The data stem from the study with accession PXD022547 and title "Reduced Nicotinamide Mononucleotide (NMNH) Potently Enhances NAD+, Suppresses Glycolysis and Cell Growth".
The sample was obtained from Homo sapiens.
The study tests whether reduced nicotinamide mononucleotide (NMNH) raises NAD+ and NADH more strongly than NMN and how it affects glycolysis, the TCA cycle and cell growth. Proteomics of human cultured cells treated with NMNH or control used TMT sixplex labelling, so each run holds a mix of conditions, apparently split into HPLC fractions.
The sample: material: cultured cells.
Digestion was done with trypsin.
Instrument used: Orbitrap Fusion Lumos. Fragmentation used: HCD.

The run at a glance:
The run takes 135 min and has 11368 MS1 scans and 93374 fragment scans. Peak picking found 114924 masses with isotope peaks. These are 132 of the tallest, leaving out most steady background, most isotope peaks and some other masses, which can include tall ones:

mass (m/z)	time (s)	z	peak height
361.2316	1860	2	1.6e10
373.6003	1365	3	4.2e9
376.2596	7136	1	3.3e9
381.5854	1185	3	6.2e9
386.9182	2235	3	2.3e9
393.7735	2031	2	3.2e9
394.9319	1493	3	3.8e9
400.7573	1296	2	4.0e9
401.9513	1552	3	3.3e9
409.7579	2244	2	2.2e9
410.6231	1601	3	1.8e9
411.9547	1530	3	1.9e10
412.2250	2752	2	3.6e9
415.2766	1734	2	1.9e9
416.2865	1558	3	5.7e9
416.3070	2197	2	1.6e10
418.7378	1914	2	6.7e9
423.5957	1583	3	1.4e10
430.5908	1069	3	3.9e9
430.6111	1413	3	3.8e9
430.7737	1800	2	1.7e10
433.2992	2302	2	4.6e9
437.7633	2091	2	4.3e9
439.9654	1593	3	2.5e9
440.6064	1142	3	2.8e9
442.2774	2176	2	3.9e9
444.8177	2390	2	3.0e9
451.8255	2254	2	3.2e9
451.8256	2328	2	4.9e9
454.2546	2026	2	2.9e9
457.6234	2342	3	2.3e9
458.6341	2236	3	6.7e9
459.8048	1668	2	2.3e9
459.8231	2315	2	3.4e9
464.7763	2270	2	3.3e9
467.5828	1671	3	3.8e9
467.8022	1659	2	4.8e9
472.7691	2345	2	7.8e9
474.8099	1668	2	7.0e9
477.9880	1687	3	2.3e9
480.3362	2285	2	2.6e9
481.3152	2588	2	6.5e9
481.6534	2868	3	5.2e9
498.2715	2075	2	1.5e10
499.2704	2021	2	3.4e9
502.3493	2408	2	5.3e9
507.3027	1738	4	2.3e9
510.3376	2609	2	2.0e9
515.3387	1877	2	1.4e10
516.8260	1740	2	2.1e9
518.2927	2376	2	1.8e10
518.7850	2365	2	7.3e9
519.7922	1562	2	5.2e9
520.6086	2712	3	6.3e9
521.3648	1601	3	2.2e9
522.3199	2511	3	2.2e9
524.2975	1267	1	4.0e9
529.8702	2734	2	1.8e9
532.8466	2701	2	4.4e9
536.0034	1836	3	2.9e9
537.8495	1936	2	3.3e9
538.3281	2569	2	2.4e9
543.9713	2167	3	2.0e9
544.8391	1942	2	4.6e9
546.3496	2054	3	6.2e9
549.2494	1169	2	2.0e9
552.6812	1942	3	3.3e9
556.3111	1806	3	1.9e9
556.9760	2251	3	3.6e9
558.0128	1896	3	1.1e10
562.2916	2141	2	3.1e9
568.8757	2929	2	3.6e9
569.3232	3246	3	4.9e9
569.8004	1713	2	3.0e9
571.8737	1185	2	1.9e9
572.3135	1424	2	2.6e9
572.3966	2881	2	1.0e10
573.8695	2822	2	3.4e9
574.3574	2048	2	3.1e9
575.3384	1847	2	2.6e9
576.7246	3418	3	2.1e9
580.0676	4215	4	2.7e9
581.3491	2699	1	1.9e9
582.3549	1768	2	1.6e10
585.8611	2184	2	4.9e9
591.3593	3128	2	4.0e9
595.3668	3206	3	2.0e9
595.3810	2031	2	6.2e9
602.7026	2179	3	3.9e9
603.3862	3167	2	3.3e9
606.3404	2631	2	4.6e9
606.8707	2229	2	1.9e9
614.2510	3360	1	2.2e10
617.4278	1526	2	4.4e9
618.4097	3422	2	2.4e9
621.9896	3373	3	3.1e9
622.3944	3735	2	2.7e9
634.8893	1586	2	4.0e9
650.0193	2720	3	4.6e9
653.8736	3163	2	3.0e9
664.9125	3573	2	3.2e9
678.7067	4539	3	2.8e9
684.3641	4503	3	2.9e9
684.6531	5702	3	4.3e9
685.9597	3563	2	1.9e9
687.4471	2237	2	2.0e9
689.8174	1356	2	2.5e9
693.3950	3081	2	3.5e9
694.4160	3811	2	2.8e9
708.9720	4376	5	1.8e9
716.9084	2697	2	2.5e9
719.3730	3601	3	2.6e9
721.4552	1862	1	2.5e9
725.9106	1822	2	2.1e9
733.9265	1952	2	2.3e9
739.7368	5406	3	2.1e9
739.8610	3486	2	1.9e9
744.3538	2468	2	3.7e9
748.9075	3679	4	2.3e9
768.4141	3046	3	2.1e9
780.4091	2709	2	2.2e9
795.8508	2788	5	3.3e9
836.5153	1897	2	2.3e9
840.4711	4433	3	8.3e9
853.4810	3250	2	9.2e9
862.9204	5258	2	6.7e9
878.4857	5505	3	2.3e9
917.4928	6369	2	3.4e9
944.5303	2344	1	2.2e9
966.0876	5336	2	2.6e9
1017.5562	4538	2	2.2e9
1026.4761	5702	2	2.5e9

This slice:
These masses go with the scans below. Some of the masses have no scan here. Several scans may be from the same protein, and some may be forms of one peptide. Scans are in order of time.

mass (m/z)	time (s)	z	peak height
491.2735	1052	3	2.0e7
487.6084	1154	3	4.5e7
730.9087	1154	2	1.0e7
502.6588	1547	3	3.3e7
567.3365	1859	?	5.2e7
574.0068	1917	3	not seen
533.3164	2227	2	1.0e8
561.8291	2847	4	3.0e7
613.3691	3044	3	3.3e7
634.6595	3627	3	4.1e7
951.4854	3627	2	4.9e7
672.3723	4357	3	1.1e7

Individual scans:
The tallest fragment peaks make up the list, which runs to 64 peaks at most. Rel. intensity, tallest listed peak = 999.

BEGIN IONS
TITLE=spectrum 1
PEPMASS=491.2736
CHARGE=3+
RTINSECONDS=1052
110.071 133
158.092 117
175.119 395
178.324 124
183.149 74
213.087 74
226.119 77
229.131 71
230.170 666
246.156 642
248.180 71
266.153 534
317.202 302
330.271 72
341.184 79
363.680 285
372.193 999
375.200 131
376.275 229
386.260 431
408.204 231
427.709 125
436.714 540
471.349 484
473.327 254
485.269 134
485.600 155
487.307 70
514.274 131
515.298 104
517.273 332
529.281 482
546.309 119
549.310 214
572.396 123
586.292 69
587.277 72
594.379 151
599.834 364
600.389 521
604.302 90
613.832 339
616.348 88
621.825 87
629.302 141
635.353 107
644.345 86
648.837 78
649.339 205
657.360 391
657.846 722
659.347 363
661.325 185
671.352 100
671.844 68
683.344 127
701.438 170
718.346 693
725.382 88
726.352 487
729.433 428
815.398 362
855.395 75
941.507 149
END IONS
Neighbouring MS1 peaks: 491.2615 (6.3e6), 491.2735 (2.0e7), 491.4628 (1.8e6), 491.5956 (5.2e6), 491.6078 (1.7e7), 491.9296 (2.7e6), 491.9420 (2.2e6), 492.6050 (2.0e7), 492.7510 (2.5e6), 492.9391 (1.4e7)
Annotated peaks: 175.12 y_1 +R | 246.16 y_2 +A | 375.20 y_3 +E | 266.15 y_4++ +R | 372.19 y_6++ +PD | 436.71 y_7++ +E | 471.35 b_2 +LK[TMT6plex] | 600.39 b_3 +E | 729.43 b_4 +E | 941.51 b_6 +PD | 549.31 b_7++ +R | 613.83 b_8++ +E | 158.09 y_1-NH3 | 229.13 y_2-NH3 | 514.27 y_4-NH3 | 629.30 y_5-NH3 | 726.35 y_6-NH3 | 363.68 y_6-NH3++ | 855.40 y_7-NH3 | 427.71 y_7-H2O++ | 671.35 y_9-NH3++ | 572.40 a_3 | 701.44 a_4 | 485.27 parent-H2O+++ | 485.60 parent-NH3+++ | 213.09 int PD | 487.31 int K[TMT6plex]E | 616.35 int K[TMT6plex]EE | 230.17 whole tag
Proposed peptide: LK[TMT6plex]EEPDREAR
Reliability: very strong, 99%
Next best: n/a
Source protein: DNA (cytosine-5)-methyltransferase 1 (DNMT1, P26358)

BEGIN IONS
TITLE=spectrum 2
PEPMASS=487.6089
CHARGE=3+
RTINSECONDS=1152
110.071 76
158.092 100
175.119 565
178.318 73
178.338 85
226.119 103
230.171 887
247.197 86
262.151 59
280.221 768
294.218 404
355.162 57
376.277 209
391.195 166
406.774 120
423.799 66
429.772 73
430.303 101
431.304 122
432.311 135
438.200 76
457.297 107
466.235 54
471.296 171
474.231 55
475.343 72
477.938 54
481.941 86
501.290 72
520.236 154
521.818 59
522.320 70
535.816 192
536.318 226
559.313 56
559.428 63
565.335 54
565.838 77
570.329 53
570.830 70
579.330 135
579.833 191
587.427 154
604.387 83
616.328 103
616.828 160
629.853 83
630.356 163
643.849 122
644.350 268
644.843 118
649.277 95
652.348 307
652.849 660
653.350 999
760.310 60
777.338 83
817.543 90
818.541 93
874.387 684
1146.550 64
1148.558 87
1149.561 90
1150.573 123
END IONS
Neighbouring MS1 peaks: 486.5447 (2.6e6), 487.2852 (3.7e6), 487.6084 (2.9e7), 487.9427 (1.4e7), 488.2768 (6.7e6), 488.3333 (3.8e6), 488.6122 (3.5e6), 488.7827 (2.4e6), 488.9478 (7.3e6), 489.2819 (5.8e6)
Annotated peaks: 175.12 y_1 +R | 391.20 y_3 +SE | 520.24 y_4 +E | 649.28 y_5 +E | 777.34 y_6 +Q | 874.39 y_7 +P | 587.43 b_1 +[TMT6plex]-K[TMT6plex] | 294.22 b_1++ | 406.77 b_3++ +PQ | 471.30 b_4++ +E | 535.82 b_5++ +E | 579.33 b_6++ +S | 643.85 b_7++ +E | 158.09 y_1-NH3 | 760.31 y_6-NH3 | 570.33 b_6-H2O++ | 559.43 a_1 | 355.16 int PQE | 230.17 whole tag | 536.32 b_5++ M+1 | 570.83 b_6-H2O++ M+1 | 579.83 b_6++ M+1
Proposed peptide: [TMT6plex]-K[TMT6plex]PQEESER
Reliability: very strong, 99%
Next best: n/a
Source protein: DNA (cytosine-5)-methyltransferase 1 (DNMT1, P26358)

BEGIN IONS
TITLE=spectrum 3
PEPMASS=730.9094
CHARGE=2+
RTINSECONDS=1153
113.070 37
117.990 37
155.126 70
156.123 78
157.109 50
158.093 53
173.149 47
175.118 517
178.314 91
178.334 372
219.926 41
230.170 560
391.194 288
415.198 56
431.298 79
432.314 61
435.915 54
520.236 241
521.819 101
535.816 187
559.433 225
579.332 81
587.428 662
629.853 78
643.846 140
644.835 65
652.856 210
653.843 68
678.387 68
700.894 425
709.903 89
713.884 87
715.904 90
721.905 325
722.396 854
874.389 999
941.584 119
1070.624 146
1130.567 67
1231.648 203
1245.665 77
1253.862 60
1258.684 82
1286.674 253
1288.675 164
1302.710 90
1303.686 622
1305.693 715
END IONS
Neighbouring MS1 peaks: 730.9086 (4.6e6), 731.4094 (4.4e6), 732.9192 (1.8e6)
Same neutral mass as scan 2, at another charge and at about the same time. Recurring here: scan 2's b_1, b_5++, b_6++, y_1, y_3, y_4 and y_7.
Annotated peaks: 175.12 y_1 +R | 391.19 y_3 +SE | 520.24 y_4 +E | 874.39 y_7 +PQE | 587.43 b_1 +[TMT6plex]-K[TMT6plex] | 941.58 b_4 +PQE | 1070.62 b_5 +E | 535.82 b_5++ | 579.33 b_6++ +S | 157.11 y_1-H2O | 158.09 y_1-NH3 | 559.43 a_1 | 721.91 parent-H2O++ | 722.40 parent-NH3++ | 230.17 whole tag
Proposed peptide: [TMT6plex]-K[TMT6plex]PQEESER
Reliability: strong, 95%
Next best: n/a
Source protein: DNA (cytosine-5)-methyltransferase 1 (DNMT1, P26358)

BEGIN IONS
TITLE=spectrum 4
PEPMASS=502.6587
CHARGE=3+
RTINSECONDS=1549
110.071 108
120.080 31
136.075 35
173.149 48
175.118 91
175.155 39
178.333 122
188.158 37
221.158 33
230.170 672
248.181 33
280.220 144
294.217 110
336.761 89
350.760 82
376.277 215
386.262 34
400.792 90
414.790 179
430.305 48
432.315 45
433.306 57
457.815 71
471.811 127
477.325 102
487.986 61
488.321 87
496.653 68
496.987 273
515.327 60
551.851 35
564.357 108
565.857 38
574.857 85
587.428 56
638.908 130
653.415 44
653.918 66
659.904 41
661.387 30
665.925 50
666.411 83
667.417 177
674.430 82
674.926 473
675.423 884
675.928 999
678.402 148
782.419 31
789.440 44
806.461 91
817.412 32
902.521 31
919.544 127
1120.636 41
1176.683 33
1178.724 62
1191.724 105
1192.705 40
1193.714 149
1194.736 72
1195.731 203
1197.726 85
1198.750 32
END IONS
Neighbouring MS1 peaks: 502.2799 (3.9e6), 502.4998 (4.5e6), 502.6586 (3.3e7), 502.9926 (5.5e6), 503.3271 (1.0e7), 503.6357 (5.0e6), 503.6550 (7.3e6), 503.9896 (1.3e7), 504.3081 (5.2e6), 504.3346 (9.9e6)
Annotated peaks: 376.28 y_1 +K[TMT6plex] | 477.33 y_2 +T | 564.36 y_3 +S | 678.40 y_4 +N | 806.46 y_5 +Q | 919.54 y_6 +L | 587.43 b_1 +[TMT6plex]-K[TMT6plex] | 294.22 b_1++ | 350.76 b_2++ +L | 414.79 b_3++ +Q | 471.81 b_4++ +N | 515.33 b_5++ +S | 565.86 b_6++ +T | 902.52 y_6-NH3 | 496.65 parent-H2O+++ | 496.99 parent-NH3+++ | 230.17 whole tag
Proposed peptide: [TMT6plex]-K[TMT6plex]LQNSTK[TMT6plex]
Reliability: very strong, 99%
Next best: n/a
Source protein: Alanyl-tRNA editing protein Aarsd1 (AARSD1, Q9BTE6)

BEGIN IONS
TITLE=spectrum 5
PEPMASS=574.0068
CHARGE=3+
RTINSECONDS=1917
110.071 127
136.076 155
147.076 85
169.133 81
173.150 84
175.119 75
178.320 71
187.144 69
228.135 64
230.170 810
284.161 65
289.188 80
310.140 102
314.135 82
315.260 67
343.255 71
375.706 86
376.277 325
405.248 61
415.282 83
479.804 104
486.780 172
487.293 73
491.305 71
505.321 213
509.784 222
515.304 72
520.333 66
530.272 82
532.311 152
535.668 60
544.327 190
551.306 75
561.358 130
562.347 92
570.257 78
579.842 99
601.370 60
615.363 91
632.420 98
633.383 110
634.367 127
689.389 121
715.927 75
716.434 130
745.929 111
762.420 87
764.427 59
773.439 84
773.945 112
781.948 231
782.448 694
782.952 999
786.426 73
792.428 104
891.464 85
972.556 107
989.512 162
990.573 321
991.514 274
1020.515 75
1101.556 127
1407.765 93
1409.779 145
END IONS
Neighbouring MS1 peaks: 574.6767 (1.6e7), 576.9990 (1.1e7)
Annotated peaks: 491.31 y_2 +K[TMT6plex]D | 562.35 y_3 +A | 633.38 y_4 +A | 762.42 y_5 +E | 891.46 y_6 +E | 1020.52 y_7 +E | 689.39 y_8++ +K[TMT6plex] | 343.26 b_1 +[TMT6plex]-I | 415.28 b_3++ +K[TMT6plex]E | 479.80 b_4++ +E | 544.33 b_5++ +E | 579.84 b_6++ +A | 615.36 b_7++ +A | 315.26 a_1 | 230.17 whole tag
Proposed peptide: [TMT6plex]-IK[TMT6plex]EEEAAK[TMT6plex]D
Reliability: strong, 90%
Next best: n/a
Source protein: DNA (cytosine-5)-methyltransferase 1 (DNMT1, P26358)

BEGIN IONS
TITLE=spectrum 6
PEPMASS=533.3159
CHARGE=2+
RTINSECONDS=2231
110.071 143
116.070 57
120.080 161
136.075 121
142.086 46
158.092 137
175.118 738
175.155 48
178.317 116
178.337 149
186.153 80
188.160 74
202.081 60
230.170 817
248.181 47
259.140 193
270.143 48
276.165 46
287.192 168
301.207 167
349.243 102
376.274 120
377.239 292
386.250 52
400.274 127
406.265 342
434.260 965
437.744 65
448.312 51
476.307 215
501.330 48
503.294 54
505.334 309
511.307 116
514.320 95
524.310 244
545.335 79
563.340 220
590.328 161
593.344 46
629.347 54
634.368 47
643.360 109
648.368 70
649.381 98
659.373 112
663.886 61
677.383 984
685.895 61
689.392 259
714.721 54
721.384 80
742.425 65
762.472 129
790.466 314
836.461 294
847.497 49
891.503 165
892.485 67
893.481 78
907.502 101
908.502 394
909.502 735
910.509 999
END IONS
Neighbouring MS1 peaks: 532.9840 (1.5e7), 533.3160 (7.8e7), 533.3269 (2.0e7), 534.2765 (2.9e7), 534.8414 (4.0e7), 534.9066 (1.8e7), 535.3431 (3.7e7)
Annotated peaks: 175.12 y_1 +R | 276.17 y_2 +T | 503.29 y_4 +NI | 590.33 y_5 +S | 689.39 y_6 +V | 377.24 b_1 +[TMT6plex]-F | 476.31 b_2 +V | 563.34 b_3 +S | 677.38 b_4 +N | 790.47 b_5 +I | 891.50 b_6 +T | 158.09 y_1-NH3 | 259.14 y_2-NH3 | 545.34 b_3-H2O | 659.37 b_4-H2O | 349.24 a_1 | 448.31 a_2 | 762.47 a_5 | 524.31 parent-H2O++ | 120.08 imm(F) | 230.17 whole tag
Proposed peptide: [TMT6plex]-FVSNITR
Reliability: very strong, 99%
Next best: n/a
Source protein: DNA (cytosine-5)-methyltransferase 1 (DNMT1, P26358)

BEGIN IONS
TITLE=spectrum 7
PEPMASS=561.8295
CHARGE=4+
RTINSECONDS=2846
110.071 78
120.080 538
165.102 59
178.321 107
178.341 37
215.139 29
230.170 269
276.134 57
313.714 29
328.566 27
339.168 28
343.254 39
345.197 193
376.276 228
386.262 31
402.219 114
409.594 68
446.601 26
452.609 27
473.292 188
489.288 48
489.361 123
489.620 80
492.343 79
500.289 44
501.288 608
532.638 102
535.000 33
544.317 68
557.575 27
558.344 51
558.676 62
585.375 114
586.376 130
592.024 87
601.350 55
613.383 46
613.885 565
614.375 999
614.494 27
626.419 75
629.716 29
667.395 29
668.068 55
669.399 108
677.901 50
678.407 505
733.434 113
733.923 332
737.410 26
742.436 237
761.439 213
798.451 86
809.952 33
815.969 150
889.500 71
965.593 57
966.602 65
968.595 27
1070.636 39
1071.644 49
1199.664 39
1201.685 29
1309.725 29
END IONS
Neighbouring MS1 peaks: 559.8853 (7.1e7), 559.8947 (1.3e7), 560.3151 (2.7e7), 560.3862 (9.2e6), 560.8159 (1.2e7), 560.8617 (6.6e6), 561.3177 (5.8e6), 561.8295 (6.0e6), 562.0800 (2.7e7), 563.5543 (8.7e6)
Annotated peaks: 376.28 y_1 +K[TMT6plex] | 489.36 y_2 +L | 626.42 y_3 +H | 313.71 y_3++ | 492.34 y_4++ +K[TMT6plex] | 328.57 y_4+++ | 585.38 y_6++ +GE | 613.89 y_7++ +G | 409.59 y_7+++ | 678.41 y_8++ +E | 452.61 y_8+++ | 742.44 y_9++ +Q | 815.97 y_10++ +F | 544.32 y_10+++ | 345.20 b_1 +[TMT6plex]-N[Deamidated] | 402.22 b_2 +G | 501.29 b_3 +V | 614.38 b_4 +I | 761.44 b_5 +F | 889.50 b_6 +Q | 809.95 b_11++ | 669.40 y_8-H2O++ | 733.43 y_9-H2O++ | 733.92 y_9-NH3++ | 473.29 a_3 | 586.38 a_4 | 557.58 parent-NH3++++ | 276.13 int FQ | 601.35 int GGEK[TMT6plex] | 110.07 imm(H) | 120.08 imm(F) | 230.17 whole tag
Proposed peptide: [TMT6plex]-N[Deamidated]GVIFQEGGEK[TMT6plex]HLK[TMT6plex]
Reliability: very strong, 99%
Next best: n/a
Source protein: THO complex subunit 2 (THOC2, Q8NI27)

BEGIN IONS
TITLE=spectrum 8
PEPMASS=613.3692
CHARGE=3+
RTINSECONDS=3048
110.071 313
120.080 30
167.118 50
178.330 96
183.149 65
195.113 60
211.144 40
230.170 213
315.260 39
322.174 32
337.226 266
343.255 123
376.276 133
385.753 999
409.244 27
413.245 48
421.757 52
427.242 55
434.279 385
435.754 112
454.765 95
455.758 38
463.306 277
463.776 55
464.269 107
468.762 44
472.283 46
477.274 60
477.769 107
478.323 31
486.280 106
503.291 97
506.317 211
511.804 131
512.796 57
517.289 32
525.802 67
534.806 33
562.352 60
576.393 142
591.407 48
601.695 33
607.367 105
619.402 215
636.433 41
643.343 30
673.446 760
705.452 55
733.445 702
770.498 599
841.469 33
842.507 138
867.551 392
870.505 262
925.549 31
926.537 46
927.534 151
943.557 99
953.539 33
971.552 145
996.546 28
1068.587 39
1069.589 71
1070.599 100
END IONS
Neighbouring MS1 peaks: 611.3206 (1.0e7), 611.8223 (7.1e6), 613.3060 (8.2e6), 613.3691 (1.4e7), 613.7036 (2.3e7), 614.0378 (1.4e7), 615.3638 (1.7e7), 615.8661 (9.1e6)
Annotated peaks: 376.28 y_1 +K[TMT6plex] | 463.31 y_2 +S | 576.39 y_3 +L | 673.45 y_4 +P | 337.23 y_4++ | 770.50 y_5 +P | 385.75 y_5++ | 867.55 y_6 +P | 434.28 y_6++ | 343.26 b_1 +[TMT6plex]-L | 506.32 b_2 +Y | 619.40 b_3 +I | 733.45 b_4 +N | 870.51 b_5 +H | 435.75 b_5++ | 971.55 b_6 +T | 486.28 b_6++ | 534.81 b_7++ +P | 427.24 b_5-NH3++ | 953.54 b_6-H2O | 477.27 b_6-H2O++ | 477.77 b_6-NH3++ | 525.80 b_7-H2O++ | 315.26 a_1 | 478.32 a_2 | 591.41 a_3 | 705.45 a_4 | 842.51 a_5 | 943.56 a_6 | 607.37 parent-H2O+++ | 167.12 int PP-CO | 183.15 int PL-CO | 195.11 int PP | 211.14 int PL | 110.07 imm(H) | 230.17 whole tag
Proposed peptide: [TMT6plex]-LYINHTPPPLSK[TMT6plex]
Reliability: very strong, 99%
Next best: n/a
Source protein: THO complex subunit 2 (THOC2, Q8NI27)

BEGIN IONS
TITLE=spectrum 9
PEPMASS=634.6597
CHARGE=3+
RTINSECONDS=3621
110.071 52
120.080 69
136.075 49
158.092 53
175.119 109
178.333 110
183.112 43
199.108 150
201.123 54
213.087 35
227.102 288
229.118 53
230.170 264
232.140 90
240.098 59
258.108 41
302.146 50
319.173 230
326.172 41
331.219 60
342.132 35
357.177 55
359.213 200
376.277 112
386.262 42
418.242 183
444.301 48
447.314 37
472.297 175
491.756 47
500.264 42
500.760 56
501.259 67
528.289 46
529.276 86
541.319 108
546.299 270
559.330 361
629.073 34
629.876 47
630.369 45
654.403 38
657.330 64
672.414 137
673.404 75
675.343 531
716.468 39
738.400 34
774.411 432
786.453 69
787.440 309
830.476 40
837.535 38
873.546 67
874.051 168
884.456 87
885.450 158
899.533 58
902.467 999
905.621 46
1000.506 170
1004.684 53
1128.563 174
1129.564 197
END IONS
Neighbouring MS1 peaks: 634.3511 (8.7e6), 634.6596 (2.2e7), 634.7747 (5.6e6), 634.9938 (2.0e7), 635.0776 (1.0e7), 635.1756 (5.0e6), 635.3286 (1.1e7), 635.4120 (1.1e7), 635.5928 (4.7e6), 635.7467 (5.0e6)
Annotated peaks: 175.12 y_1 +R | 232.14 y_2 +G | 319.17 y_3 +S | 418.24 y_4 +V | 546.30 y_5 +Q | 675.34 y_6 +E | 774.41 y_7 +V | 1000.51 y_9 +PE | 500.76 y_9++ | 359.21 b_1 +[TMT6plex]-E | 472.30 b_2 +L | 559.33 b_3 +S | 672.41 b_4 +L | 787.44 b_5 +D | 902.47 b_6 +D | 1128.56 b_8 +PE | 158.09 y_1-NH3 | 302.15 y_3-NH3 | 528.29 y_5-H2O | 529.28 y_5-NH3 | 657.33 y_6-H2O | 885.45 y_8-H2O | 491.76 y_9-H2O++ | 541.32 b_3-H2O | 654.40 b_4-H2O | 884.46 b_6-H2O | 331.22 a_1 | 444.30 a_2 | 183.11 int LS-H2O | 199.11 int PE-CO | 201.12 int LS | 213.09 int DP | 227.10 int PE | 229.12 int LD | 240.10 int EQ-H2O | 258.11 int EQ | 326.17 int PEV | 342.13 int DPE | 357.18 int VEQ | 230.17 whole tag | 501.26 y_9++ M+1 | 1129.56 b_8 M+1
Proposed peptide: [TMT6plex]-ELSLDDPEVEQVSGR
Reliability: very strong, 99%
Next best: n/a
Source protein: Alanyl-tRNA editing protein Aarsd1 (AARSD1, Q9BTE6)

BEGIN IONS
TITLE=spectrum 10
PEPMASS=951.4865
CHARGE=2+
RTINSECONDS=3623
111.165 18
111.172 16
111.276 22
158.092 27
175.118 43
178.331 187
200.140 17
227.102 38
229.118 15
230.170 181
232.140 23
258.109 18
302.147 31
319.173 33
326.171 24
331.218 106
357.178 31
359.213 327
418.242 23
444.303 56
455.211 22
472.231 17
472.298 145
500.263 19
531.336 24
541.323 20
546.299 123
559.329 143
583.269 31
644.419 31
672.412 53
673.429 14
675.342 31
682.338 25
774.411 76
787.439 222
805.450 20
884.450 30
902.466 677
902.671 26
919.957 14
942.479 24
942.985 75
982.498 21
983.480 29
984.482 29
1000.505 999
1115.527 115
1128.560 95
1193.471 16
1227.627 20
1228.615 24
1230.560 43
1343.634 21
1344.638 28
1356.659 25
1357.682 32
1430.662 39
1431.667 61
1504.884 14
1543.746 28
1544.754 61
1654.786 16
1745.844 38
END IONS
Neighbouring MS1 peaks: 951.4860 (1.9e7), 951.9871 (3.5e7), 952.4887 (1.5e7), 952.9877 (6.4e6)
The same neutral mass as scan 9, at another charge and at about the same time. Shared peaks include scan 9's y_1, y_2, y_3, y_4, y_5, y_6, y_7 and y_9.
Annotated peaks: 175.12 y_1 +R | 232.14 y_2 +G | 319.17 y_3 +S | 418.24 y_4 +V | 546.30 y_5 +Q | 675.34 y_6 +E | 774.41 y_7 +V | 1000.51 y_9 +PE | 1115.53 y_10 +D | 1230.56 y_11 +D | 1343.63 y_12 +L | 1430.66 y_13 +S | 1543.75 y_14 +L | 359.21 b_1 +[TMT6plex]-E | 472.30 b_2 +L | 559.33 b_3 +S | 672.41 b_4 +L | 787.44 b_5 +D | 902.47 b_6 +D | 1128.56 b_8 +PE | 1227.63 b_9 +V | 1356.66 b_10 +E | 158.09 y_1-NH3 | 302.15 y_3-NH3 | 982.50 y_9-H2O | 983.48 y_9-NH3 | 541.32 b_3-H2O | 884.45 b_6-H2O | 331.22 a_1 | 444.30 a_2 | 531.34 a_3 | 644.42 a_4 | 942.48 parent-H2O++ | 227.10 int PE | 229.12 int LD | 258.11 int EQ | 326.17 int PEV | 357.18 int VEQ | 455.21 int PEVE | 583.27 int PEVEQ | 682.34 int PEVEQV | 230.17 whole tag | 984.48 y_9-NH3 M+1 | 1344.64 y_12 M+1 | 1431.67 y_13 M+1
Proposed peptide: [TMT6plex]-ELSLDDPEVEQVSGR
Reliability: very strong, 99%
Next best: n/a
Source protein: Alanyl-tRNA editing protein Aarsd1 (AARSD1, Q9BTE6)

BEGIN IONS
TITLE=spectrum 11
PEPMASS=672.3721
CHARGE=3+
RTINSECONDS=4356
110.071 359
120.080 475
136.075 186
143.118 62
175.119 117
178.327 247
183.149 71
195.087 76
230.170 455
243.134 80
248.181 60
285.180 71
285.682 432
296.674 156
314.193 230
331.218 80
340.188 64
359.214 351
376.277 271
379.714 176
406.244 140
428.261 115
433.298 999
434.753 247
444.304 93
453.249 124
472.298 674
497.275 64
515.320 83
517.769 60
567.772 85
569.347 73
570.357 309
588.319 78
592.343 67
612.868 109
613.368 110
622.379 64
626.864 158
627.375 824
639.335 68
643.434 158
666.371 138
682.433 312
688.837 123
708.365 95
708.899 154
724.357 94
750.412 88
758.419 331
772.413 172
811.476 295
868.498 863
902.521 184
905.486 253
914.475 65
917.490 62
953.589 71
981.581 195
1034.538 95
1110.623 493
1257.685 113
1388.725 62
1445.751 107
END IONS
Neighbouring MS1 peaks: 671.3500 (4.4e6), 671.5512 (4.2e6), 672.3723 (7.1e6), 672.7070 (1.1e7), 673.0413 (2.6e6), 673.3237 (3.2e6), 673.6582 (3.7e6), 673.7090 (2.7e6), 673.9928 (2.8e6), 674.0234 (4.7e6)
Annotated peaks: 376.28 y_1 +K[TMT6plex] | 433.30 y_2 +G | 570.36 y_3 +H | 285.68 y_3++ | 627.38 y_4 +G | 314.19 y_4++ | 758.42 y_5 +M | 379.71 y_5++ | 905.49 y_6 +F | 453.25 y_6++ | 1034.54 y_7 +E | 517.77 y_7++ | 772.41 y_12++ | 359.21 b_1 +[TMT6plex]-E | 472.30 b_2 +I | 569.35 b_3 +P | 682.43 b_4 +I | 811.48 b_5 +E | 868.50 b_6 +G | 981.58 b_7 +L | 1110.62 b_8 +E | 1257.69 b_9 +F | 1388.73 b_10 +M | 1445.75 b_11 +G | 331.22 a_1 | 444.30 a_2 | 953.59 a_7 | 666.37 parent-H2O+++ | 195.09 int GH | 243.13 int IE | 340.19 int PIE | 639.34 int PIEGLE | 110.07 imm(H) | 120.08 imm(F) | 230.17 whole tag
Proposed peptide: [TMT6plex]-EIPIEGLEFMGHGK[TMT6plex]
Reliability: very strong, 99%
Next best: n/a
Source protein: TP53-regulated inhibitor of apoptosis 1 (TRIAP1, O43715)

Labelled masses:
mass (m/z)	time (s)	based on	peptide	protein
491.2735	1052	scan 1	LK[TMT6plex]EEPDREAR	DNMT1
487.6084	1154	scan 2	[TMT6plex]-K[TMT6plex]PQEESER	DNMT1
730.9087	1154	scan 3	[TMT6plex]-K[TMT6plex]PQEESER	DNMT1
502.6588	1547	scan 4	[TMT6plex]-K[TMT6plex]LQNSTK[TMT6plex]	AARSD1
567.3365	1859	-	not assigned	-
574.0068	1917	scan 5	[TMT6plex]-IK[TMT6plex]EEEAAK[TMT6plex]D	DNMT1
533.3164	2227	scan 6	[TMT6plex]-FVSNITR	DNMT1
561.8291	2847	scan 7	[TMT6plex]-N[Deamidated]GVIFQEGGEK[TMT6plex]HLK[TMT6plex]	THOC2
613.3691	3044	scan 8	[TMT6plex]-LYINHTPPPLSK[TMT6plex]	THOC2
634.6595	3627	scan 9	[TMT6plex]-ELSLDDPEVEQVSGR	AARSD1
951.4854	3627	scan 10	[TMT6plex]-ELSLDDPEVEQVSGR	AARSD1
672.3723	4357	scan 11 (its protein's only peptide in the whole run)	[TMT6plex]-EIPIEGLEFMGHGK[TMT6plex]	TRIAP1 (rests on one peptide)

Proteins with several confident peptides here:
- Scans 1, 2, 3, 5 and 6: 4 peptides of DNA (cytosine-5)-methyltransferase 1 (DNMT1, P26358). These scans cover residues 179-186, 258-267, 1350-1356 and 1608-1616 of its 1616 residues.
- Scans 4, 9 and 10: 2 peptides of Alanyl-tRNA editing protein Aarsd1 (AARSD1, Q9BTE6). These scans cover residues 172-186 and 277-283 of its 412 residues.
- Scans 7 and 8: 2 peptides of THO complex subunit 2 (THOC2, Q8NI27). These scans cover residues 751-764 and 1438-1449 of its 1593 residues.